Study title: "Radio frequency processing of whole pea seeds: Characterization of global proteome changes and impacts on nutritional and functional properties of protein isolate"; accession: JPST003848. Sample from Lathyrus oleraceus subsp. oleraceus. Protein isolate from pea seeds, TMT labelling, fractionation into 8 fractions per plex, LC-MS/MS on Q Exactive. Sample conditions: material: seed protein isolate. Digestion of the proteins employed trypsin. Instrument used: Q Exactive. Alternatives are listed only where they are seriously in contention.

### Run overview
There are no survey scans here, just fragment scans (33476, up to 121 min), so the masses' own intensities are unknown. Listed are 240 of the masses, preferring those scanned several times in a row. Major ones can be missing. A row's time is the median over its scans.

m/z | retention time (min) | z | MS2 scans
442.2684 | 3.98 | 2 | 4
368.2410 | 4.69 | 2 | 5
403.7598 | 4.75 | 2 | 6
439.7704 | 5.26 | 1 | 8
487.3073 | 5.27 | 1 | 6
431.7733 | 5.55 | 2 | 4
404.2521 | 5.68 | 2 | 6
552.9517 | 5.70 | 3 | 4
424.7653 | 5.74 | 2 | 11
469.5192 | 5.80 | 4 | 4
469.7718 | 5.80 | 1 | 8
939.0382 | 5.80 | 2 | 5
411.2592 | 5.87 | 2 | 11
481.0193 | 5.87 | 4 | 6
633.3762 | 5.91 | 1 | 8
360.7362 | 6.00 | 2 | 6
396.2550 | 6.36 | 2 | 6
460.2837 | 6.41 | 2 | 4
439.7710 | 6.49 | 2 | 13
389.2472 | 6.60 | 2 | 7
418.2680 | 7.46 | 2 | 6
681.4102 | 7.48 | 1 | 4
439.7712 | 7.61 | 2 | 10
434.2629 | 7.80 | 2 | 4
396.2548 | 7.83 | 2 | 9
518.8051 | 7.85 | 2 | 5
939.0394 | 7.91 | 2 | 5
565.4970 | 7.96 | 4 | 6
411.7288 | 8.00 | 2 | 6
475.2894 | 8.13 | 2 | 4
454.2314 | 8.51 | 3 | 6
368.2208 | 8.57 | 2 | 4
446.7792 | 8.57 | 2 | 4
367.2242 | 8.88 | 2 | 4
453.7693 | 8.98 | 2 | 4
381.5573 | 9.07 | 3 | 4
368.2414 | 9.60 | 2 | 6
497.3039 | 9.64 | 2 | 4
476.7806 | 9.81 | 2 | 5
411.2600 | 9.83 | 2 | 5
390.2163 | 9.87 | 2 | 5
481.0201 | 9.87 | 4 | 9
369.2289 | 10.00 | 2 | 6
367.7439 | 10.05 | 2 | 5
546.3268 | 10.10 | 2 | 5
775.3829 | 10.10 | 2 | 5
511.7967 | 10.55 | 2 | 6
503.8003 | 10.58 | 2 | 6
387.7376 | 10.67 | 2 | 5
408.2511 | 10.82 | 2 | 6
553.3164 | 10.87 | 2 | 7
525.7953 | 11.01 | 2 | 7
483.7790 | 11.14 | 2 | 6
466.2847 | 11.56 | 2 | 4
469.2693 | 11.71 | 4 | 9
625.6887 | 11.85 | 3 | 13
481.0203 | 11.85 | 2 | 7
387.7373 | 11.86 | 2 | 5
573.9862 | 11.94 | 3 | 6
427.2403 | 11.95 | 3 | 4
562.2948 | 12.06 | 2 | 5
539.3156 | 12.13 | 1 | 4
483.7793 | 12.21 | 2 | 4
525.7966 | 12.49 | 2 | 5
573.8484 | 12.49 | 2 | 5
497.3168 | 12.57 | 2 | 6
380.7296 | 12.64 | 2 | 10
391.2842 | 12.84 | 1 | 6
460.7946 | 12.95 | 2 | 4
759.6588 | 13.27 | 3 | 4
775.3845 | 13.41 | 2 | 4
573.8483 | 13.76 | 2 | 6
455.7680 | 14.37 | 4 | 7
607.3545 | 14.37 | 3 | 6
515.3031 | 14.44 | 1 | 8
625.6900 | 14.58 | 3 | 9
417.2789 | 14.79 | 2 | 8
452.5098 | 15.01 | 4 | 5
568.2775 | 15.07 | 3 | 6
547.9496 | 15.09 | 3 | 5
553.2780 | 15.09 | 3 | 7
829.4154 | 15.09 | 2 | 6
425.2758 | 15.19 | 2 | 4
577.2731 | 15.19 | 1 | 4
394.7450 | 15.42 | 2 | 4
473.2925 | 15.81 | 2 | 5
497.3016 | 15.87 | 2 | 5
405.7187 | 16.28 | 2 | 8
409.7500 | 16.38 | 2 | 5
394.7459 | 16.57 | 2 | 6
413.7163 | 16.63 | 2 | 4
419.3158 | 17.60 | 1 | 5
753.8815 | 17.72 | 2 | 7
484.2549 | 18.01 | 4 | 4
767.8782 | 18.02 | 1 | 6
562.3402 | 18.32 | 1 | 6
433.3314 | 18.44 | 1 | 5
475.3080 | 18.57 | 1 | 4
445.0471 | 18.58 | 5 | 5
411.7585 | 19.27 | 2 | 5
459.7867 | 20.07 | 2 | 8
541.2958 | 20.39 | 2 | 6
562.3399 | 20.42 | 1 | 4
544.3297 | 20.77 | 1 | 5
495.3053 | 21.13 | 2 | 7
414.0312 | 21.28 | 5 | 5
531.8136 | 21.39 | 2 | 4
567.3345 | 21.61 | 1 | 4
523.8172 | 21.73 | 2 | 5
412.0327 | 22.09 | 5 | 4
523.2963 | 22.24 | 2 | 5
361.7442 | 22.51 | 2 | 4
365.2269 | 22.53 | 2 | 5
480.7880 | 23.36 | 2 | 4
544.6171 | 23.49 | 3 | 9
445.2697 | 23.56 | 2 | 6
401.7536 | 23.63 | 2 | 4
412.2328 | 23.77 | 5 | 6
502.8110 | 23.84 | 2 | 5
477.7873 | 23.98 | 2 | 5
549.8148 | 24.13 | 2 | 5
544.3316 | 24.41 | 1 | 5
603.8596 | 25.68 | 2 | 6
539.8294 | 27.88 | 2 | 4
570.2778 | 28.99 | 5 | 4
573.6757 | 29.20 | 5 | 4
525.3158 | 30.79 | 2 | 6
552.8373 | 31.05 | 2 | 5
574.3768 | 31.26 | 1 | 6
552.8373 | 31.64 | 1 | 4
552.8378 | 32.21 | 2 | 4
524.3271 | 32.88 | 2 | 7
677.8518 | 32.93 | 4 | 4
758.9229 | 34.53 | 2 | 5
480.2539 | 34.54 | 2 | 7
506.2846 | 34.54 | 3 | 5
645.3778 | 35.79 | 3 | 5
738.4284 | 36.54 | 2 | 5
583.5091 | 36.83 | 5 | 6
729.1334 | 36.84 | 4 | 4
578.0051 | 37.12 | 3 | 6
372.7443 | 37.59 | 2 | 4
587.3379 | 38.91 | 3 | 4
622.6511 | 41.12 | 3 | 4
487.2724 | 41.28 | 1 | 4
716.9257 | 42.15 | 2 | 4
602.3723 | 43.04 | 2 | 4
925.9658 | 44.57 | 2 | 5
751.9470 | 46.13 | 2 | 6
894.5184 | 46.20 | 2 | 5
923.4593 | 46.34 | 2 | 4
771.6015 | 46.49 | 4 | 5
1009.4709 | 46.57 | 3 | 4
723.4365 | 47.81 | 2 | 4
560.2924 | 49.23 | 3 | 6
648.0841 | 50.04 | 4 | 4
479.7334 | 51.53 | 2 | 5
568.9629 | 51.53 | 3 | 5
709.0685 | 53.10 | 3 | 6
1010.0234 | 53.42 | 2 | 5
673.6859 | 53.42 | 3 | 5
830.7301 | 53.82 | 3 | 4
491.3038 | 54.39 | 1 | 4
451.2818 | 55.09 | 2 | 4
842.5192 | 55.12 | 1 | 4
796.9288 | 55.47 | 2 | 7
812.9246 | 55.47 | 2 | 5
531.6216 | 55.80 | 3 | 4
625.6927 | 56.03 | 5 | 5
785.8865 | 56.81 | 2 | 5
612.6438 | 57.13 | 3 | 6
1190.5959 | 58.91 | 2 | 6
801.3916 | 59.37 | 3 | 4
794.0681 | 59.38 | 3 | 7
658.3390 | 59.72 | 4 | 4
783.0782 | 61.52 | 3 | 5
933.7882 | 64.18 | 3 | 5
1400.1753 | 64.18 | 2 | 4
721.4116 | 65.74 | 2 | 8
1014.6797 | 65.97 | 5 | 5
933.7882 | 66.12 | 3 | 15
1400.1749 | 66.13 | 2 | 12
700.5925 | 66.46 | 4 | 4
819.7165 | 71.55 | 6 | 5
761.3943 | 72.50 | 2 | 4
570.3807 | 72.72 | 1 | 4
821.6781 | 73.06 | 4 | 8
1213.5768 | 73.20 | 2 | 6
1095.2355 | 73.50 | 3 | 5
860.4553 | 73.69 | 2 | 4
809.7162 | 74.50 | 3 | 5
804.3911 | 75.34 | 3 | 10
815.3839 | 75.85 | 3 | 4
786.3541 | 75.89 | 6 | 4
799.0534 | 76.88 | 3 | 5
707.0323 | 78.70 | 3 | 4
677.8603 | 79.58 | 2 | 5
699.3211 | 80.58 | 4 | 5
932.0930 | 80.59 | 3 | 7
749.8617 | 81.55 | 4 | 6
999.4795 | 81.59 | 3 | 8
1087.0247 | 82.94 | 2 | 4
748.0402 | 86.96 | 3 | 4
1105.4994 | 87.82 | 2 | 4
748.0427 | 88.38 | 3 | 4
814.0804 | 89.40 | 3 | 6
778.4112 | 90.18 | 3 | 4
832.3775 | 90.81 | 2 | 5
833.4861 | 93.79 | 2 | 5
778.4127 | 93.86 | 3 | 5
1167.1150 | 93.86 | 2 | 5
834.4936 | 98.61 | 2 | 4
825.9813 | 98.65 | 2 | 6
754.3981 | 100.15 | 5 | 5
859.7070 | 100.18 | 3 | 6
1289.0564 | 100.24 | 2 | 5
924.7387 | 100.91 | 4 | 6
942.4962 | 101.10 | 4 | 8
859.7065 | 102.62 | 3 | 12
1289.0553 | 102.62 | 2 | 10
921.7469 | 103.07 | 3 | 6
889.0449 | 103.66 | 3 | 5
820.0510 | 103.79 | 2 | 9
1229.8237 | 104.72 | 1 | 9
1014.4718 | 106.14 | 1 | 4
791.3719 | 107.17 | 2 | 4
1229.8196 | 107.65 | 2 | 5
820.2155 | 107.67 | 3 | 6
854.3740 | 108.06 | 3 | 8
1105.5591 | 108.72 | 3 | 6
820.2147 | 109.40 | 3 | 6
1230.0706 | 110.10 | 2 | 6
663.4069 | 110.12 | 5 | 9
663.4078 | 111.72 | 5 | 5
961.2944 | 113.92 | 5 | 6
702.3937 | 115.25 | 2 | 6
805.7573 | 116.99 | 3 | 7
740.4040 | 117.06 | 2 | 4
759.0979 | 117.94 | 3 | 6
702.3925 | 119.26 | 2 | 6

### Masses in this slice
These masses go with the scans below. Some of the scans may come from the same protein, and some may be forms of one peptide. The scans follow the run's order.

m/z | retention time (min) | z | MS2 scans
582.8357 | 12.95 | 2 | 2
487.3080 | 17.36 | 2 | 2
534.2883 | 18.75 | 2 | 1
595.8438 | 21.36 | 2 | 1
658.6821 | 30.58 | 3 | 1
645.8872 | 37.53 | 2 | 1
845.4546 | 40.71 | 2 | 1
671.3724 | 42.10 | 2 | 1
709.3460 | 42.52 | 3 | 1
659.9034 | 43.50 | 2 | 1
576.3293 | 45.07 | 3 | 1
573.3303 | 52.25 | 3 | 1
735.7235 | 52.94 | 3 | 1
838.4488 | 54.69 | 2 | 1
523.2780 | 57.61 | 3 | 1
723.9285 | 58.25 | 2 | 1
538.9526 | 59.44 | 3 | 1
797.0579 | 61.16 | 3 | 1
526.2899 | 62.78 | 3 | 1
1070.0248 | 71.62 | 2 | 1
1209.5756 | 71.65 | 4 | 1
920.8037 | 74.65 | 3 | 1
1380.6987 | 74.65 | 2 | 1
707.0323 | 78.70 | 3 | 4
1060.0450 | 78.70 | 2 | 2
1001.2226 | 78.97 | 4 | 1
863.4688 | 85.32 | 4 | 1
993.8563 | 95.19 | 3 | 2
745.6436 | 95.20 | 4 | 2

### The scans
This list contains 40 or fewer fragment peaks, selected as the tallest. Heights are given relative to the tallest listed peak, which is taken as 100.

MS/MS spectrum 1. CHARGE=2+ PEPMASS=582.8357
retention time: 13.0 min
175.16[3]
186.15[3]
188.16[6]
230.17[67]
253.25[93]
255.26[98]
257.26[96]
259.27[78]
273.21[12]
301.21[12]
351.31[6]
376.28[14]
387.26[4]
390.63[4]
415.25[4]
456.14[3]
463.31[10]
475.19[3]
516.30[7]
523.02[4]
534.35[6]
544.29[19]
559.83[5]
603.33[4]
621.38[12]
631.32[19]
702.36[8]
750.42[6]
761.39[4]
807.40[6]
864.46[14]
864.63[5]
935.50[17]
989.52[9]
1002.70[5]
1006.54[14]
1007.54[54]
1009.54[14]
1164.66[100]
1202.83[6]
Putative peptide: (+229.16)-ANESASK(+229.16) (99%)
Identified fragments: whole tag (230.17), a1 (273.21), b1 (301.21), y1 (376.28), a2 (387.26), b2 (415.25), y2 (463.31), a3 (516.30), y3 (534.35), b3 (544.29), a4 (603.33), y4 (621.38), b4 (631.32), b5 (702.36), y5 (750.42), y6 (864.46), prec (1164.66)

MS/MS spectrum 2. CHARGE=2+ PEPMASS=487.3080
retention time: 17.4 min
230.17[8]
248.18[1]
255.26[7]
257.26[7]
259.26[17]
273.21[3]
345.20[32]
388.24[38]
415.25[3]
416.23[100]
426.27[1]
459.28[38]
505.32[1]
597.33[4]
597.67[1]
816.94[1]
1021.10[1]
Putative peptide: unidentified

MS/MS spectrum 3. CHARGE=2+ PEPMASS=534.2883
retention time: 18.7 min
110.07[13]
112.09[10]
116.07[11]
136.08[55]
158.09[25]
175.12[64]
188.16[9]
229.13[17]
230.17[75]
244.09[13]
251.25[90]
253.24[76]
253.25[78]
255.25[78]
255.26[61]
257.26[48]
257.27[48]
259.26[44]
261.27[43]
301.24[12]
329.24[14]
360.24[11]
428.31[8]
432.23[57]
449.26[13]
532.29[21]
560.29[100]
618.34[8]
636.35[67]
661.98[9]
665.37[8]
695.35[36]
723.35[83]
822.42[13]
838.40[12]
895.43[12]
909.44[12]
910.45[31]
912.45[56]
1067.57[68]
Putative peptide: (+229.16)-SDQYVAR (98%)
Identified fragments: imm(R-NH3) (112.09), imm(Y) (136.08), y1-NH3 (158.09), y1 (175.12), y2-NH3 (229.13), whole tag (230.17), b2 (432.23), a3 (532.29), b3 (560.29), y5 (636.35), a4 (695.35), b4 (723.35), b5 (822.42), prec (1067.57)

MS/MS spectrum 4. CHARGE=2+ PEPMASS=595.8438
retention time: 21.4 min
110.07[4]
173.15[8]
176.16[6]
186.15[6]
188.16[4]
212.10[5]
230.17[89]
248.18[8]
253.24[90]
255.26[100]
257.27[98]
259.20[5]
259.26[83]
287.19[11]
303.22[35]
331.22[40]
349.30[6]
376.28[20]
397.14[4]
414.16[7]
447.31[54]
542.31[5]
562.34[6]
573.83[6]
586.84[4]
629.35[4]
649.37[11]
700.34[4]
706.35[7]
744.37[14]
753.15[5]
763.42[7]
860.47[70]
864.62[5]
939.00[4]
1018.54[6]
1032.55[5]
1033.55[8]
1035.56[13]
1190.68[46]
Putative peptide: (+229.16)-TPNSDAK(+229.16) (99%)
Identified fragments: whole tag (230.17), a1 (303.22), b1 (331.22), y1 (376.28), internal PNSD (414.16), y2 (447.31), b3 (542.31), y3 (562.34), prec-H2O^2 (586.84), b4 (629.35), y4 (649.37), b5 (744.37), y5 (763.42), y6 (860.47), prec (1190.68)

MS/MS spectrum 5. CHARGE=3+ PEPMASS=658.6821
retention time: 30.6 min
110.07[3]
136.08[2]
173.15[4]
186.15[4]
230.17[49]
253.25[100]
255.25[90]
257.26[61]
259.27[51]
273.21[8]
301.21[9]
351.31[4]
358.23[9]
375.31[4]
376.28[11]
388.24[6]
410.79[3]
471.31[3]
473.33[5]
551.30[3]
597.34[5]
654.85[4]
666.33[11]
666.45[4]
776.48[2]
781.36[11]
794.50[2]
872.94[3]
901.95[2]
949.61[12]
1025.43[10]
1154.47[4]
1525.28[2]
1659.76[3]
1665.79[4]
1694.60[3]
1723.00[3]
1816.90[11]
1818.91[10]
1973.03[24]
Putative peptide: (+229.16)-ASYDDEDESK(+229.16)K(+229.16) (99%)
Identified fragments: imm(Y) (136.08), whole tag (230.17), a1 (273.21), b1 (301.21), y1 (376.28), b2 (388.24), y3^2 (410.79), b3 (551.30), y6^2 (597.34), y7^2 (654.85), b4 (666.33), b5 (781.36), y4 (949.61), b7 (1025.43), b8 (1154.47)

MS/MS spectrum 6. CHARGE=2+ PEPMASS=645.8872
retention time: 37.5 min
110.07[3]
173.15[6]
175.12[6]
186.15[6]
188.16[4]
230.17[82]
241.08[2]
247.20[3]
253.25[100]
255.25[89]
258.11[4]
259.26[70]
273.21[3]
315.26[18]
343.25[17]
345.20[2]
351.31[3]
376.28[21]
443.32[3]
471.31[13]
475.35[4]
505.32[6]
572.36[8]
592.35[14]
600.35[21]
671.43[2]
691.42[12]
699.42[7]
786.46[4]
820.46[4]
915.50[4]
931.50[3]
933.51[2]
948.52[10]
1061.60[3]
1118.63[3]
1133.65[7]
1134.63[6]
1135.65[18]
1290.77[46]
Putative peptide: (+229.16)-IQEVSEK(+229.16) (99%)
Identified fragments: whole tag (230.17), a1 (315.26), b1 (343.25), y1 (376.28), a2 (443.32), b2 (471.31), y2 (505.32), a3 (572.36), y3 (592.35), b3 (600.35), a4 (671.43), y4 (691.42), b4 (699.42), b5 (786.46), y5 (820.46), b6 (915.50), y6-NH3 (931.50), y6 (948.52), prec (1290.77)

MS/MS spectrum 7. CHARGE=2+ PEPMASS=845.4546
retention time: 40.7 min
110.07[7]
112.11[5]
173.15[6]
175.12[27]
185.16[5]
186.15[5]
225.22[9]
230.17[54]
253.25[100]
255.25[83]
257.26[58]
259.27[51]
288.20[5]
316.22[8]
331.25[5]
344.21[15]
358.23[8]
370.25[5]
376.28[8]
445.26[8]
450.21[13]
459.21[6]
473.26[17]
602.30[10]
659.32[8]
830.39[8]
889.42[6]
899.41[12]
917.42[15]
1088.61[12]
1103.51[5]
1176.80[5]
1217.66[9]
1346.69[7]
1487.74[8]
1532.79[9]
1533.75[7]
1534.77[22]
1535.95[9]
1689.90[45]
Putative peptide: (+229.16)-NEEGGNSVSTVVLR (99%)
Identified fragments: y1 (175.12), whole tag (230.17), y2 (288.20), a1 (316.22), b1 (344.21), y3-NH3 (370.25), a2 (445.26), b2 (473.26), b3 (602.30), b4 (659.32), b6 (830.39), a7 (889.42), b7-H2O (899.41), b7 (917.42), y11 (1088.61), b9 (1103.51), y12 (1217.66), y13 (1346.69), prec (1689.90)

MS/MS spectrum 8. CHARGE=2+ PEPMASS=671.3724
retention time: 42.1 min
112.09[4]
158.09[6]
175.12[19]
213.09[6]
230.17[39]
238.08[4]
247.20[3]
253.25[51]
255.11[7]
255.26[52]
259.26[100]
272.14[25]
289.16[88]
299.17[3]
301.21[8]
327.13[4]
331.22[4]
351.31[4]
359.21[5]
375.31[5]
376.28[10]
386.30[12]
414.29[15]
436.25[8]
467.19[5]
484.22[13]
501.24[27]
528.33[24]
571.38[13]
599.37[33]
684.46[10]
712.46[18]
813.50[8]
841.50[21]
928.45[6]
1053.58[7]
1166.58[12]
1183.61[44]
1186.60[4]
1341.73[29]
Putative peptide: (+229.16)-AIGAGEIPDNR (75%); alternatively none of these (25%)
Identified fragments: imm(R-NH3) (112.09), y1-NH3 (158.09), y1 (175.12), whole tag (230.17), y2-NH3 (272.14), y2 (289.16), internal IGAG (299.17), b1 (301.21), internal PDN (327.13), a2 (386.30), b2 (414.29), y4-NH3 (484.22), y4 (501.24), a5 (571.38), b5 (599.37), a7 (813.50), b7 (841.50), y9 (928.45), b9 (1053.58), prec (1341.73)

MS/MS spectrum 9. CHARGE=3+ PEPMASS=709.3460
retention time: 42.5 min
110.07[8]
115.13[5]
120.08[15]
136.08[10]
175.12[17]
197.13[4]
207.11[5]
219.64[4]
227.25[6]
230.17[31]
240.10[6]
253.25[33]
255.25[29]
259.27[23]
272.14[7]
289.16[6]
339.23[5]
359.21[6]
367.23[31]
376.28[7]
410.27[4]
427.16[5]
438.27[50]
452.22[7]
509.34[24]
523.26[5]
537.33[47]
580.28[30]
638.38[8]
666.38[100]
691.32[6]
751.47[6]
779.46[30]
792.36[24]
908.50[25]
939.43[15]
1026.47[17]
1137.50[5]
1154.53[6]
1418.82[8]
Putative peptide: (+229.16)-HAVELEQSFM(+15.99)EGAYNR (99%)
Identified fragments: imm(H) (110.07), imm(F) (120.08), imm(Y) (136.08), y1 (175.12), b2^2 (219.64), whole tag (230.17), y2-NH3 (272.14), y2 (289.16), a1 (339.23), b1 (367.23), a2 (410.27), b2 (438.27), y3 (452.22), a3 (509.34), y4 (523.26), b3 (537.33), y5 (580.28), a4 (638.38), b4 (666.38), y6-H2O (691.32), a5 (751.47), b5 (779.46), y7-CH4SO (792.36), b6 (908.50), y8-CH4SO (939.43), y9-CH4SO (1026.47), y10-CH4SO (1154.53)

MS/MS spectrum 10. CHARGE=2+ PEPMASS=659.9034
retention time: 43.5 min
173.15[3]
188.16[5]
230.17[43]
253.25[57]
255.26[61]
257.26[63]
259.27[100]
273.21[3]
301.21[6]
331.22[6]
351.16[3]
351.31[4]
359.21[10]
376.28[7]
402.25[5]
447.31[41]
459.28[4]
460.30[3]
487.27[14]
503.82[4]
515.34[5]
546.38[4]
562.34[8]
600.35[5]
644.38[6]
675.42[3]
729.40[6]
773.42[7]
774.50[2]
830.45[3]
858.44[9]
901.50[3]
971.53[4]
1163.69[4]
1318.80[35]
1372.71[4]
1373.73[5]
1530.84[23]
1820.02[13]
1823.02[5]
Putative peptide: (+229.16)-ATLEEVAK(+229.16) (99%)
Identified fragments: whole tag (230.17), a1 (273.21), b1 (301.21), y1 (376.28), b2 (402.25), y2 (447.31), y6^2 (459.28), b3 (515.34), y3 (546.38), b4 (644.38), y4 (675.42), b5 (773.42), prec (1318.80)

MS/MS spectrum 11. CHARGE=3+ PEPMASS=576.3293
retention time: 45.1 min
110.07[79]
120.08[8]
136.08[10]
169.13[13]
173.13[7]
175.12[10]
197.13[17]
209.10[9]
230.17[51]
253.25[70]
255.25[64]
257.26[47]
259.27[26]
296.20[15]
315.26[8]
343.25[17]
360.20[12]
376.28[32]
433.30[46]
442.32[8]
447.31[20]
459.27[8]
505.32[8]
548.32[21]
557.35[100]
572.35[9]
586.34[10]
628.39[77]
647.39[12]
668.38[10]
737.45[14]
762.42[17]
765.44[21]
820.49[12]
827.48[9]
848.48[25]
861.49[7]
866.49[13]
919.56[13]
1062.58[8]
Putative peptide: (+229.16)-IVDAHTVDVDGK(+229.16) (99%)
Identified fragments: imm(H) (110.07), internal AH (209.10), whole tag (230.17), a1 (315.26), b1 (343.25), y1 (376.28), y2 (433.30), b2 (442.32), y3 (548.32), b3 (557.35), b4 (628.39), y4 (647.39), a5 (737.45), y5 (762.42), b5 (765.44), b6-H2O (848.48), y6 (861.49), b6 (866.49), b8-H2O (1062.58)

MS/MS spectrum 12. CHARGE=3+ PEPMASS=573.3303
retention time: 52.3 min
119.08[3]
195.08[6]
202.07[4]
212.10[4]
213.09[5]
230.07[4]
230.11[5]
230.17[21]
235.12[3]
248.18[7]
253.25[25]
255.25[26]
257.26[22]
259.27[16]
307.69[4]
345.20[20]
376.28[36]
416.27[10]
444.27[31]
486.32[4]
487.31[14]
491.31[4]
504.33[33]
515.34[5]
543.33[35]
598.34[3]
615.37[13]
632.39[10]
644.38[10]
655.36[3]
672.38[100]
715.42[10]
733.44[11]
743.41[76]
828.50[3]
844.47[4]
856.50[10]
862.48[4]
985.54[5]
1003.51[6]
Putative peptide: (+229.16)-DVVEAIETQQK(+229.16) (99%)
Identified fragments: internal TQ-H2O (212.10), internal TQ (230.11), whole tag (230.17), b1 (345.20), y1 (376.28), a2 (416.27), b2 (444.27), y2-H2O (486.32), y2-NH3 (487.31), y2 (504.33), a3 (515.34), b3 (543.33), y3-NH3 (615.37), y3 (632.39), a4 (644.38), b4 (672.38), a5 (715.42), y4 (733.44), b5 (743.41), a6 (828.50), y5-H2O (844.47), b6 (856.50), y5 (862.48), b7 (985.54)

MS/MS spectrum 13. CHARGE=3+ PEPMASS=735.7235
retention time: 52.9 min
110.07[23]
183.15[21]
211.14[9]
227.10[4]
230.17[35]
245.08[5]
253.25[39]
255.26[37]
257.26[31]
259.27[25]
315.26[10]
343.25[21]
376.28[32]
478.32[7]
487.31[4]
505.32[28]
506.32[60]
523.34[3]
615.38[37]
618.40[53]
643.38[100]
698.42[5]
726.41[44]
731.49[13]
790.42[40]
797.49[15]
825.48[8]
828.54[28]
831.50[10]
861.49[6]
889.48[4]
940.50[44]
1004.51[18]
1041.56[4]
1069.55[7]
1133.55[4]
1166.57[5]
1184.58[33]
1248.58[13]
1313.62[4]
Putative peptide: (+229.16)-IYHM(+15.99)VDEDEPILEK(+229.16) (99%)
Identified fragments: imm(H) (110.07), internal PI-CO (183.15), internal PI (211.14), internal EP (227.10), whole tag (230.17), internal DE (245.08), a1 (315.26), b1 (343.25), y1 (376.28), a2 (478.32), y2-H2O (487.31), y2 (505.32), b2 (506.32), a3 (615.38), y3 (618.40), b3 (643.38), b4-CH4SO (726.41), y4 (731.49), b4 (790.42), b5-CH4SO (825.48), y5 (828.54), a5 (861.49), b5 (889.48), b6-CH4SO (940.50), b6 (1004.51), b7-CH4SO (1069.55), b7 (1133.55), b8-CH4SO (1184.58), b8 (1248.58), b9-CH4SO (1313.62)

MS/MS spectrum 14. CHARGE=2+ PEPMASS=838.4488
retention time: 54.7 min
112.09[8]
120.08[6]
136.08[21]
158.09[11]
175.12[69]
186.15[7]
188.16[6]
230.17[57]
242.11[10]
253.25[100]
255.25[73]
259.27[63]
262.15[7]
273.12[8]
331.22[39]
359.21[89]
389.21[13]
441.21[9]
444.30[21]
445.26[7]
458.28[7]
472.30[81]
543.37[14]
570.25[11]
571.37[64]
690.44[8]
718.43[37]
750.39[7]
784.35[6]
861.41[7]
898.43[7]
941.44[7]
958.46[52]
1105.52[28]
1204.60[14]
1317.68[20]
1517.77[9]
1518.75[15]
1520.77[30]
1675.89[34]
Putative peptide: (+229.16)-DLLFPGSAQEVDR (75%); alternatively none of these (25%)
Identified fragments: imm(R-NH3) (112.09), imm(F) (120.08), y1-NH3 (158.09), y1 (175.12), whole tag (230.17), internal PGS (242.11), y2-NH3 (273.12), y3 (389.21), internal PGSAQ (441.21), b2 (458.28), a3 (543.37), internal PGSAQE (570.25), b3 (571.37), a4 (690.44), b4 (718.43), y8 (861.41), y9-NH3 (941.44), y9 (958.46), y10 (1105.52), prec (1675.89)

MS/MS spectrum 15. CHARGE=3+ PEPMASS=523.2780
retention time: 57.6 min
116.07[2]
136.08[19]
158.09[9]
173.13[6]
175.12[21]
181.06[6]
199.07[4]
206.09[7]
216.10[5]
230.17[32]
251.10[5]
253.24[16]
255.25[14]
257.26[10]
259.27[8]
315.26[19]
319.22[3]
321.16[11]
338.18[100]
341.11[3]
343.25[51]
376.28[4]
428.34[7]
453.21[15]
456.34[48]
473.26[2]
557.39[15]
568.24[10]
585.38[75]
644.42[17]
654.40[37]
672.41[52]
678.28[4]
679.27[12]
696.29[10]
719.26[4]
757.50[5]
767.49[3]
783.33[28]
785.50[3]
Putative peptide: (+229.16)-LLESLSQDDYR (99%)
Identified fragments: imm(Y) (136.08), y1-NH3 (158.09), y1 (175.12), internal SQ (216.10), whole tag (230.17), a1 (315.26), y2-NH3 (321.16), y2 (338.18), b1 (343.25), a2 (428.34), y3 (453.21), b2 (456.34), a3 (557.39), y4 (568.24), b3 (585.38), a4 (644.42), b4-H2O (654.40), b4 (672.41), y5-H2O (678.28), y5-NH3 (679.27), y5 (696.29), a5 (757.50), b5-H2O (767.49), y6 (783.33), b5 (785.50)

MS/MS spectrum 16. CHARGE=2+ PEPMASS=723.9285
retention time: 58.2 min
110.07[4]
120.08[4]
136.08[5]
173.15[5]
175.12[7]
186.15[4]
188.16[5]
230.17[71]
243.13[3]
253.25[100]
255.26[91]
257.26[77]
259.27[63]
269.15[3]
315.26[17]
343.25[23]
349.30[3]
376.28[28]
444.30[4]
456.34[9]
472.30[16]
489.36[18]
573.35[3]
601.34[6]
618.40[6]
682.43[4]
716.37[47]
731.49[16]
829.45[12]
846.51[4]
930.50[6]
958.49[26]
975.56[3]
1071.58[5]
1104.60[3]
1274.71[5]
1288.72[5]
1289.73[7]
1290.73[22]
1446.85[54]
Putative peptide: (+229.16)-LEEDLELK(+229.16) (99%)
Identified fragments: whole tag (230.17), a1 (315.26), b1 (343.25), y1 (376.28), a2 (444.30), b2 (472.30), y2 (489.36), a3 (573.35), b3 (601.34), y3 (618.40), b4 (716.37), y4 (731.49), b5 (829.45), y5 (846.51), a6 (930.50), b6 (958.49), y6 (975.56), b7 (1071.58), y7 (1104.60), prec (1446.85)

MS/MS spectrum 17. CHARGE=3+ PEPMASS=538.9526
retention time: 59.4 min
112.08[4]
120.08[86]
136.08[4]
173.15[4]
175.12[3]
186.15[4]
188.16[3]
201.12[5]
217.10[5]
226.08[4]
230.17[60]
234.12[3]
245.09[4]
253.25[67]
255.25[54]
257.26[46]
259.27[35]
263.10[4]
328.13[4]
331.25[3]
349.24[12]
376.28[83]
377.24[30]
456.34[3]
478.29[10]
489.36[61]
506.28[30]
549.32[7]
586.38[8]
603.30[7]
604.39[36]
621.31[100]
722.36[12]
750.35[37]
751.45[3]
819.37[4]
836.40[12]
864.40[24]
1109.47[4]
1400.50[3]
Putative peptide: (+229.16)-FEDENFDLK(+229.16) (99%)
Identified fragments: imm(F) (120.08), whole tag (230.17), internal FD (263.10), a1 (349.24), y1 (376.28), b1 (377.24), a2 (478.29), y2 (489.36), b2 (506.28), y3-H2O (586.38), b3-H2O (603.30), y3 (604.39), b3 (621.31), a4 (722.36), b4 (750.35), y4 (751.45), a5 (836.40), b5 (864.40), b7-NH3 (1109.47)

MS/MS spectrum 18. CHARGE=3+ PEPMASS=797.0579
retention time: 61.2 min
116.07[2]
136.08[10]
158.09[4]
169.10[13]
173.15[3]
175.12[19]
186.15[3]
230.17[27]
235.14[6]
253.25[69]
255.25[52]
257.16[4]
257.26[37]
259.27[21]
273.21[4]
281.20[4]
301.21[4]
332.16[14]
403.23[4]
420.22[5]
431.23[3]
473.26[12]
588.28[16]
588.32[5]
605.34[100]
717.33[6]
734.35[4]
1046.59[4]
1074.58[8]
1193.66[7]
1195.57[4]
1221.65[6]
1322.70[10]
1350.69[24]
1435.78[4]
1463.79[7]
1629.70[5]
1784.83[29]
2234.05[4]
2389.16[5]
Putative peptide: [+229.1629]-AGDDEK[+229.1629]FEIC[+45.9877]GDPAYVR (90%)
Identified fragments: imm(Y) (136.08), y1-NH3 (158.09), internal PA (169.10), y1 (175.12), whole tag (230.17), y2-NH3 (257.16), a1 (273.21), b1 (301.21), internal PAY (332.16), y3-NH3 (420.22), internal PAYV (431.23), b3 (473.26), b4 (588.28), y5-NH3 (588.32), y5 (605.34), b5 (717.33), a6 (1046.59), b6 (1074.58), a7 (1193.66), b7 (1221.65), a8 (1322.70), b8 (1350.69), a9 (1435.78), b9 (1463.79), b12 (1784.83), prec (2389.16)

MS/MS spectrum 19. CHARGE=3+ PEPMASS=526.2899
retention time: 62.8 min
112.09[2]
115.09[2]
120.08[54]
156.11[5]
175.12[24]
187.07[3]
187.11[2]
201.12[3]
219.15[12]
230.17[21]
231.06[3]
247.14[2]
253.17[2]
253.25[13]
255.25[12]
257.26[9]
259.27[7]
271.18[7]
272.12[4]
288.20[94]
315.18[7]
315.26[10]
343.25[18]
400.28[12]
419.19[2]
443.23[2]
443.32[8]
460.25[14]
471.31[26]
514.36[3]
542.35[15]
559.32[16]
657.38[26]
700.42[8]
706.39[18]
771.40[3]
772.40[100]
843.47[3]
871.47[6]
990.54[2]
Putative peptide: (+229.16)-IGAADDVFVGDIR (99%)
Identified fragments: imm(R-NH3) (112.09), imm(F) (120.08), y1 (175.12), internal AD (187.07), internal VF-CO (219.15), whole tag (230.17), internal DD (231.06), internal VF (247.14), y2-NH3 (271.18), internal VGD (272.12), y2 (288.20), a1 (315.26), b1 (343.25), b2 (400.28), internal FVGD (419.19), y4-NH3 (443.23), a3 (443.32), y4 (460.25), b3 (471.31), a4 (514.36), b4 (542.35), y5 (559.32), b5 (657.38), y6 (706.39), b6 (772.40), a7 (843.47), b7 (871.47)

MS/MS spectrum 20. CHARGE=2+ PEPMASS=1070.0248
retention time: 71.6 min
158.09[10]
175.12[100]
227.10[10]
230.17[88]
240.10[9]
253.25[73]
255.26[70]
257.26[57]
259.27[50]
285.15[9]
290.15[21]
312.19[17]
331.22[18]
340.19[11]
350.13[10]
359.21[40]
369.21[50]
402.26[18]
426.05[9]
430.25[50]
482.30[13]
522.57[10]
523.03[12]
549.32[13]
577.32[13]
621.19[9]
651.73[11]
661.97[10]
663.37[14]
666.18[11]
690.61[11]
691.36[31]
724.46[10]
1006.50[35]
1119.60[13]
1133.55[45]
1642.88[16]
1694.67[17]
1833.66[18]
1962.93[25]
Putative peptide: (+229.16)-EAFNISDLSSALNEEDR (99%)
Identified fragments: y1-NH3 (158.09), y1 (175.12), whole tag (230.17), y2 (290.15), a1 (331.22), b1 (359.21), a2 (402.26), b2 (430.25), a3 (549.32), b3 (577.32), a4 (663.37), b4 (691.36), b7 (1006.50), b8 (1119.60), y10 (1133.55)

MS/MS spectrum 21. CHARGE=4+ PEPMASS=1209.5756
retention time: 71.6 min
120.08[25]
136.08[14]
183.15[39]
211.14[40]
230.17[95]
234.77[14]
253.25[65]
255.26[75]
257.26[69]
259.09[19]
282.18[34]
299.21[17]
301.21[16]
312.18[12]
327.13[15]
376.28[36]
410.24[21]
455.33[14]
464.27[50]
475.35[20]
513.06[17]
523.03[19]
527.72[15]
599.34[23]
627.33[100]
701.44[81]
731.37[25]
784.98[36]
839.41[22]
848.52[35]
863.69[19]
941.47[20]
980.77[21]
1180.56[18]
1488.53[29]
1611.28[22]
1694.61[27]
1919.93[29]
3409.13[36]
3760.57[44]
Putative peptide: (+229.16)-AYYPDNEYSDEDDFSDSDEEEIPLAQPIENGK(+229.16)PEVK(+229.16) (60%); alternatively none of these (40%)
Identified fragments: imm(F) (120.08), imm(Y) (136.08), whole tag (230.17), internal PLA (282.18), b1 (301.21), internal PDN (327.13), y1 (376.28), internal PLAQ (410.24), b2 (464.27), y2 (475.35), a3 (599.34), b3 (627.33), y4 (701.44), y10^2 (784.98), b5 (839.41), b31-NH3 (3760.57)

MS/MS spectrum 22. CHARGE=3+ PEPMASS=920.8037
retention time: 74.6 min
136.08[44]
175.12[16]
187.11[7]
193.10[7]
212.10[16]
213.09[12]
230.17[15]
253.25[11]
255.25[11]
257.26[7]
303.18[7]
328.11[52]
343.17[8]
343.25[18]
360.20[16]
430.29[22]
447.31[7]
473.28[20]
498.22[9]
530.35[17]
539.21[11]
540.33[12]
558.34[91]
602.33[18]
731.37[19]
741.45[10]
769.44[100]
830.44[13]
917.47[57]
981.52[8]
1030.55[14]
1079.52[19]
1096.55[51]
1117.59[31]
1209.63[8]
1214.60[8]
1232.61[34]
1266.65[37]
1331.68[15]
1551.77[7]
Putative peptide: (+229.16)-LSQPNPDDLGYVDSISVEEIGGAR (99%)
Identified fragments: imm(Y) (136.08), y1 (175.12), internal SV (187.11), internal PN (212.10), internal PD (213.09), whole tag (230.17), y3 (303.18), internal PDD (328.11), y4-NH3 (343.17), b1 (343.25), y4 (360.20), b2 (430.29), y5 (473.28), internal PDDLG (498.22), a3 (530.35), internal PNPDD (539.21), b3-H2O (540.33), b3 (558.34), y6 (602.33), y7 (731.37), a5 (741.45), b5 (769.44), y8 (830.44), y9 (917.47), b7 (981.52), y10 (1030.55), b8-NH3 (1079.52), b8 (1096.55), y11 (1117.59), b9 (1209.63), y12-H2O (1214.60), y12 (1232.61), b10 (1266.65), y13 (1331.68), y15 (1551.77)

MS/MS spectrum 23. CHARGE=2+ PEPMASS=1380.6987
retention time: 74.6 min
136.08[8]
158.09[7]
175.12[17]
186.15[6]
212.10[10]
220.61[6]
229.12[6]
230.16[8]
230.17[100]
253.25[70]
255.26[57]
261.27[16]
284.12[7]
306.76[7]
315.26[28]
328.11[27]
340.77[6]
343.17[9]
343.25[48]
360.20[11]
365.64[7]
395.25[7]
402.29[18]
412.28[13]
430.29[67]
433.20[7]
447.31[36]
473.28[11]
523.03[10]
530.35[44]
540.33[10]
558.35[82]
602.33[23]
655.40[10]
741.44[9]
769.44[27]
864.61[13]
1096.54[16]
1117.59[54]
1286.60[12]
Same neutral mass as scan 22, in a different charge state and at about the same time. Recurring here: that scan's b3, b5, b8, y1, y4, y5, y6 and y11.
Putative peptide: (+229.16)-LSQPNPDDLGYVDSISVEEIGGAR (90%)
Identified fragments: imm(Y) (136.08), y1-NH3 (158.09), y1 (175.12), internal PN (212.10), internal DL (229.12), whole tag (230.17), a1 (315.26), internal PDD (328.11), y4-NH3 (343.17), b1 (343.25), y4 (360.20), a2 (402.29), b2-H2O (412.28), b2 (430.29), y5 (473.28), a3 (530.35), b3-H2O (540.33), b3 (558.35), y6 (602.33), b4 (655.40), a5 (741.44), b5 (769.44), b8 (1096.54), y11 (1117.59)

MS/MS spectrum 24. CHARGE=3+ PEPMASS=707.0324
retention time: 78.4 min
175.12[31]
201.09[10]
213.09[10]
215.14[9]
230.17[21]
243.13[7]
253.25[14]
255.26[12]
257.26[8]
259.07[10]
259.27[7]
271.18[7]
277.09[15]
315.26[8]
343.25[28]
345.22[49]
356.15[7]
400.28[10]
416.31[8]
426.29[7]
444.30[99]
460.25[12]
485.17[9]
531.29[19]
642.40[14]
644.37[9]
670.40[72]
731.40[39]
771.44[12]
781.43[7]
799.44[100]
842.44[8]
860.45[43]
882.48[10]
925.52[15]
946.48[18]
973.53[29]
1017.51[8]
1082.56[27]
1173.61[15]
Putative peptide: (+229.16)-LTPEEM(+15.99)AEIESLADAVR (99%)
Identified fragments: y1 (175.12), internal AE (201.09), internal EI-CO (215.14), whole tag (230.17), internal EI (243.13), internal EM(+15.99)-H2O (259.07), internal EM(+15.99) (277.09), a1 (315.26), b1 (343.25), y3 (345.22), internal PEE (356.15), a2 (416.31), b2-H2O (426.29), b2 (444.30), y4 (460.25), y5 (531.29), a4 (642.40), y6 (644.37), b4 (670.40), y7 (731.40), a5 (771.44), b5-H2O (781.43), b5 (799.44), y8-H2O (842.44), y8 (860.45), b6-CH4SO (882.48), b6 (946.48), y9 (973.53), b7 (1017.51), b8-CH4SO (1082.56), y11 (1173.61)

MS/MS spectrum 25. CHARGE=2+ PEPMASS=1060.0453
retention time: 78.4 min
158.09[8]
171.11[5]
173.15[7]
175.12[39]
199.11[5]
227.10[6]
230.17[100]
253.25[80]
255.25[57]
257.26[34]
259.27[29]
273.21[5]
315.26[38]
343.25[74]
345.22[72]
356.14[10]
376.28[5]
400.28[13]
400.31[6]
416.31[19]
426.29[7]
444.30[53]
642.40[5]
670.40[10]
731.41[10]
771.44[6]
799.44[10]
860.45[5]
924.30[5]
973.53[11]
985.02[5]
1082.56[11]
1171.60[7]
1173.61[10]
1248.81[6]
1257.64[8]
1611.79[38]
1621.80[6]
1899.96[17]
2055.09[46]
Same neutral mass as scan 24, in a different charge state and at about the same time. Recurring here: scan 24's b4, b5, y1, y3, y7, y8, y9 and y11.
Putative peptide: (+229.16)-LTPEEM(+15.99)AEIESLADAVR (99%)
Identified fragments: y1-NH3 (158.09), internal AV (171.11), y1 (175.12), internal TP (199.11), internal PE (227.10), whole tag (230.17), a1 (315.26), b1 (343.25), y3 (345.22), internal PEE (356.14), a2 (416.31), b2-H2O (426.29), b2 (444.30), a4 (642.40), b4 (670.40), y7 (731.41), a5 (771.44), b5 (799.44), y8 (860.45), y9 (973.53), b8-CH4SO (1082.56), y11 (1173.61), y15-CH4SO (1611.79)

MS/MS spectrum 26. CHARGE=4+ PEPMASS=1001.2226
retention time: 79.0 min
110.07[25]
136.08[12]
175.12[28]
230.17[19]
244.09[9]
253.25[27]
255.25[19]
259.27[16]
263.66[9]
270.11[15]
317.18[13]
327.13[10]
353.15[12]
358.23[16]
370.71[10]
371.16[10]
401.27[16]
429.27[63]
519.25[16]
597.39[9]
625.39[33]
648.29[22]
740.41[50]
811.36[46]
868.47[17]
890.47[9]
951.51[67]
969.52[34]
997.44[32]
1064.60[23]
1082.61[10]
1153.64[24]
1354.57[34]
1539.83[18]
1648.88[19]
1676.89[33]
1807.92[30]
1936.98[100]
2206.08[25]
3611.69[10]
Putative peptide: (+229.16)-AGAPVDQTIAALSDHMEPGDTIIDGGNEWYENTER (99%)
Identified fragments: imm(H) (110.07), imm(Y) (136.08), y1 (175.12), whole tag (230.17), internal DQ (244.09), internal PGD (270.11), b2 (358.23), internal PGDT (371.16), a3 (401.27), b3 (429.27), y4 (519.25), a5 (597.39), b5 (625.39), y5 (648.29), b6 (740.41), y6 (811.36), b7 (868.47), b8-H2O (951.51), b8 (969.52), y7 (997.44), b9-H2O (1064.60), b9 (1082.61), b10 (1153.64), y11 (1354.57), b14 (1539.83), a15 (1648.88), b15 (1676.89), b16 (1807.92), b17 (1936.98), b20 (2206.08)

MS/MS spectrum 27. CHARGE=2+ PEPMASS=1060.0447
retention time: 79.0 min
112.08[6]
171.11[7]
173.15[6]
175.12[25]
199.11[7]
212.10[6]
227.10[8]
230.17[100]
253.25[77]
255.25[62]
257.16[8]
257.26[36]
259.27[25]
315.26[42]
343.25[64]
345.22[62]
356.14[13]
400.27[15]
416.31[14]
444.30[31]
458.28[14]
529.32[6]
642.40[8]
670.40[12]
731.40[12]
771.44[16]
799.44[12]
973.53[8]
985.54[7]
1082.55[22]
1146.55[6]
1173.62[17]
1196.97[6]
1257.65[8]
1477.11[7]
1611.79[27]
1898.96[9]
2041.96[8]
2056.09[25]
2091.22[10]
Same neutral mass as scan 24, at another charge. Shared peaks include scan 24's b2, b4, b5, y1, y3, y7, y9 and y11.
Putative peptide: (+229.16)-LTPEEM(+15.99)AEIESLADAVR (99%)
Identified fragments: y1 (175.12), whole tag (230.17), y2-NH3 (257.16), a1 (315.26), b1 (343.25), y3 (345.22), internal PEE (356.14), a2 (416.31), b2 (444.30), a4 (642.40), b4 (670.40), y7 (731.40), a5 (771.44), b5 (799.44), y9 (973.53), b8-CH4SO (1082.55), b8 (1146.55), y11 (1173.62), y15-CH4SO (1611.79)

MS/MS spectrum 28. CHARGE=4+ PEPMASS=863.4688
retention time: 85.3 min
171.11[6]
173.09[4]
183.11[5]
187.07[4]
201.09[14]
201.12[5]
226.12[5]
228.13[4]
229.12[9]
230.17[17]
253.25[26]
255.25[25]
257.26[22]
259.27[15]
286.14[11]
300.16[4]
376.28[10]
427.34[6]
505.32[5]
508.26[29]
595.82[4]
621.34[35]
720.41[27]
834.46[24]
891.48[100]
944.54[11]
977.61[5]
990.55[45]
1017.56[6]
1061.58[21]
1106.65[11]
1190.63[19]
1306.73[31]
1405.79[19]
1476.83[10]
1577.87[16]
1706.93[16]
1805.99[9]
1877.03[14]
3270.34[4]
Putative peptide: (+229.16)-YDIVNGVAEVEGVAVETAVAEEDK(+229.16)EK(+229.16) (99%)
Identified fragments: internal VA (171.11), internal TA (173.09), internal EG (187.07), internal AE (201.09), internal DI-CO (201.12), internal GVA (228.13), internal DI (229.12), whole tag (230.17), internal VEG (286.14), internal VAE (300.16), y1 (376.28), y2 (505.32), b2 (508.26), b3 (621.34), b4 (720.41), b5 (834.46), b6 (891.48), y4 (977.61), b7 (990.55), b8 (1061.58), y5 (1106.65), b9 (1190.63), y7 (1306.73), y8 (1405.79), y9 (1476.83), y10 (1577.87), y11 (1706.93), y12 (1805.99), y13 (1877.03)

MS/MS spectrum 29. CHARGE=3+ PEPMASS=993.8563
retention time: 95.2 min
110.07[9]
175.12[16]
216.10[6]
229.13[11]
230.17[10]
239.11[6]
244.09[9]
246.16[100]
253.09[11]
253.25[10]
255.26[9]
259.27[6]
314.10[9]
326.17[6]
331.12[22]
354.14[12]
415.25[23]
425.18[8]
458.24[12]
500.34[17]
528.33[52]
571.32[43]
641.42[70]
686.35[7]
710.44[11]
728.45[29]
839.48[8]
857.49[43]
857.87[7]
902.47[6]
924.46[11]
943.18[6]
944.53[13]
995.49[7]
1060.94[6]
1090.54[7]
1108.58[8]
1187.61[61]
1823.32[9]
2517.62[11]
Putative peptide: (+229.16)-ANLLSESQDILETIDLATHDIPDAR (99%)
Identified fragments: imm(H) (110.07), y1 (175.12), internal SQ (216.10), y2-NH3 (229.13), whole tag (230.17), internal TH (239.11), internal QD (244.09), y2 (246.16), internal HD (253.09), internal DIP (326.17), internal SQD (331.12), internal THD (354.14), b2 (415.25), internal ATHD (425.18), y4 (458.24), a3 (500.34), b3 (528.33), y5 (571.32), b4 (641.42), y6 (686.35), b5-H2O (710.44), b5 (728.45), b6-H2O (839.48), b6 (857.49), y8 (924.46), b7 (944.53), y9 (995.49), y10 (1108.58), b9 (1187.61)

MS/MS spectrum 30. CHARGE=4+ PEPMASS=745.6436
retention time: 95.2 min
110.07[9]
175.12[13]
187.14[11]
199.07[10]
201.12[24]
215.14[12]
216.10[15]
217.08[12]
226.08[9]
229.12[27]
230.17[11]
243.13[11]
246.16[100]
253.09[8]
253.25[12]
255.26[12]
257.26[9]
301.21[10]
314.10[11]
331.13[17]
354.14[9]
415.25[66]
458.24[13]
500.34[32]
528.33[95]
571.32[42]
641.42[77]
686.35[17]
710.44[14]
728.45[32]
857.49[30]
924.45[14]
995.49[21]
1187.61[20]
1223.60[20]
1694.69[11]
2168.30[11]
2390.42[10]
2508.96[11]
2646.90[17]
Same neutral mass as scan 29, in a different charge state and at about the same time. Recurring here: that scan's b9, y1, y2, y4, y5, y6, y8 and y9.
Putative peptide: (+229.16)-ANLLSESQDILETIDLATHDIPDAR (99%)
Identified fragments: imm(H) (110.07), y1 (175.12), internal TI-CO (187.14), internal SE-H2O (199.07), internal LS (201.12), internal TI (215.14), internal SQ (216.10), internal SE (217.08), internal DI (229.12), whole tag (230.17), internal LE (243.13), y2 (246.16), internal HD (253.09), b1 (301.21), internal SQD (331.13), internal THD (354.14), b2 (415.25), y4 (458.24), a3 (500.34), b3 (528.33), y5 (571.32), b4 (641.42), y6 (686.35), b5-H2O (710.44), b5 (728.45), b6 (857.49), y8 (924.45), y9 (995.49), b9 (1187.61), y11 (1223.60)

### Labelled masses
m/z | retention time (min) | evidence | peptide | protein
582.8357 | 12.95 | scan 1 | (+229.16)-ANESASK(+229.16) | C2H2-type domain-containing protein (A0A9D4X1F1)
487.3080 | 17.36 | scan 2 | unknown | -
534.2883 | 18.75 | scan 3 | (+229.16)-SDQYVAR | NAD(P)-binding domain-containing protein (A0A9D4Y402)
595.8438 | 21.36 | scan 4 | (+229.16)-TPNSDAK(+229.16) | C2H2-type domain-containing protein (A0A9D4X1F1)
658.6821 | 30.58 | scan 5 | (+229.16)-ASYDDEDESK(+229.16)K(+229.16) | Transmembrane protein (A0A9D5A412)
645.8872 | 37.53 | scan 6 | (+229.16)-IQEVSEK(+229.16) | 6-phosphogluconate dehydrogenase, decarboxylating (A0A9D4VGJ8)
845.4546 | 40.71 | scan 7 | (+229.16)-NEEGGNSVSTVVLR | CCT-theta (A0A9D4W3Q5)
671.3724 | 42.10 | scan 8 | (+229.16)-AIGAGEIPDNR (uncertain) | -
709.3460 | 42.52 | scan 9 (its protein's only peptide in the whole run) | (+229.16)-HAVELEQSFM(+15.99)EGAYNR | 26S proteasome non-ATPase regulatory subunit 8 A (A0A9D5A2Z4) (rests on one peptide)
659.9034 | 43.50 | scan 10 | (+229.16)-ATLEEVAK(+229.16) | Transmembrane protein (A0A9D5A412)
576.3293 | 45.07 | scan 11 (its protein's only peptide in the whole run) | (+229.16)-IVDAHTVDVDGK(+229.16) | GR (rests on one peptide)
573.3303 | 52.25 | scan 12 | (+229.16)-DVVEAIETQQK(+229.16) | ATP synthase 24 kDa subunit, mitochondrial (A0A9D4VI41)
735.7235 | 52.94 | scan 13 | (+229.16)-IYHM(+15.99)VDEDEPILEK(+229.16) | Nucleosome assembly protein 1 (A0A9D5GYE0)
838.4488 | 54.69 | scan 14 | (+229.16)-DLLFPGSAQEVDR (uncertain) | -
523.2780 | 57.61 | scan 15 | (+229.16)-LLESLSQDDYR | NADP-dependent oxidoreductase domain-containing protein (A0A9D5B148)
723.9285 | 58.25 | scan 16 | (+229.16)-LEEDLELK(+229.16) | ATP synthase 24 kDa subunit, mitochondrial (A0A9D4VI41)
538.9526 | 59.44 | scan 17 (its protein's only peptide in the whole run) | (+229.16)-FEDENFDLK(+229.16) | Peptidyl-prolyl cis-trans isomerase (A0A9D4WB51) (rests on one peptide)
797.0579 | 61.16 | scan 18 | [+229.1629]-AGDDEK[+229.1629]FEIC[+45.9877]GDPAYVR | NADP-dependent oxidoreductase domain-containing protein (A0A9D5B148)
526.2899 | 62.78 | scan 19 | (+229.16)-IGAADDVFVGDIR | NAD(P)-binding domain-containing protein (A0A9D4Y402)
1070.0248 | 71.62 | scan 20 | (+229.16)-EAFNISDLSSALNEEDR | Nucleosome assembly protein 1 (A0A9D5GYE0)
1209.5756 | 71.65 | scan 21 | (+229.16)-AYYPDNEYSDEDDFSDSDEEEIPLAQPIENGK(+229.16)PEVK(+229.16) (uncertain) | C2H2-type domain-containing protein (A0A9D4X1F1), if the peptide is right
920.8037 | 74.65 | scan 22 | (+229.16)-LSQPNPDDLGYVDSISVEEIGGAR | CCT-theta (A0A9D4W3Q5)
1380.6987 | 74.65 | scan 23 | (+229.16)-LSQPNPDDLGYVDSISVEEIGGAR | CCT-theta (A0A9D4W3Q5)
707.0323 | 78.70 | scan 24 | (+229.16)-LTPEEM(+15.99)AEIESLADAVR | NADP-dependent oxidoreductase domain-containing protein (A0A9D5B148)
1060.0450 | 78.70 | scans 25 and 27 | (+229.16)-LTPEEM(+15.99)AEIESLADAVR | NADP-dependent oxidoreductase domain-containing protein (A0A9D5B148)
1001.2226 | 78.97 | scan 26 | (+229.16)-AGAPVDQTIAALSDHMEPGDTIIDGGNEWYENTER | 6-phosphogluconate dehydrogenase, decarboxylating (A0A9D4VGJ8)
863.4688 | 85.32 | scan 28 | (+229.16)-YDIVNGVAEVEGVAVETAVAEEDK(+229.16)EK(+229.16) | Nucleosome assembly protein 1 (A0A9D5GYE0)
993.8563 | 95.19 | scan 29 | (+229.16)-ANLLSESQDILETIDLATHDIPDAR | ATP synthase 24 kDa subunit, mitochondrial (A0A9D4VI41)
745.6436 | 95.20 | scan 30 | (+229.16)-ANLLSESQDILETIDLATHDIPDAR | ATP synthase 24 kDa subunit, mitochondrial (A0A9D4VI41)

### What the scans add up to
- Scans 1 and 4: 2 peptides of C2H2-type domain-containing protein (KIW84_057156, A0A9D4X1F1). These scans cover residues 225-231 and 266-272 of its 306 residues. Scan 21 may belong here too.
- Scans 3 and 19: 2 peptides of NAD(P)-binding domain-containing protein (KIW84_034442, A0A9D4Y402). These scans cover residues 104-110 and 122-134 of its 329 residues.
- Scans 5 and 10: 2 peptides of Transmembrane protein (KIW84_076844, A0A9D5A412). These scans cover residues 36-46 and 117-124 of its 144 residues.
- Scans 6 and 26: 2 peptides of 6-phosphogluconate dehydrogenase, decarboxylating (KIW84_070766, A0A9D4VGJ8). These scans cover residues 82-116 and 118-124 of its 492 residues.
- Scans 7, 22 and 23: 2 peptides of CCT-theta (KIW84_061193, A0A9D4W3Q5). These scans cover residues 340-363 and 369-382 of its 547 residues.
- Scans 12, 16, 29 and 30: 3 peptides of ATP synthase 24 kDa subunit, mitochondrial (KIW84_071369, A0A9D4VI41). These scans cover residues 181-205, 277-284 and 296-306 of its 328 residues.
- Scans 13, 20 and 28: 3 peptides of Nucleosome assembly protein 1 (KIW84_013873, A0A9D5GYE0). These scans cover residues 6-22, 95-120 and 185-198 of its 367 residues.
- Scans 15, 18, 24, 25 and 27: 3 peptides of NADP-dependent oxidoreductase domain-containing protein (KIW84_035721, A0A9D5B148). These scans cover residues 170-186, 299-309 and 379-395 of its 420 residues.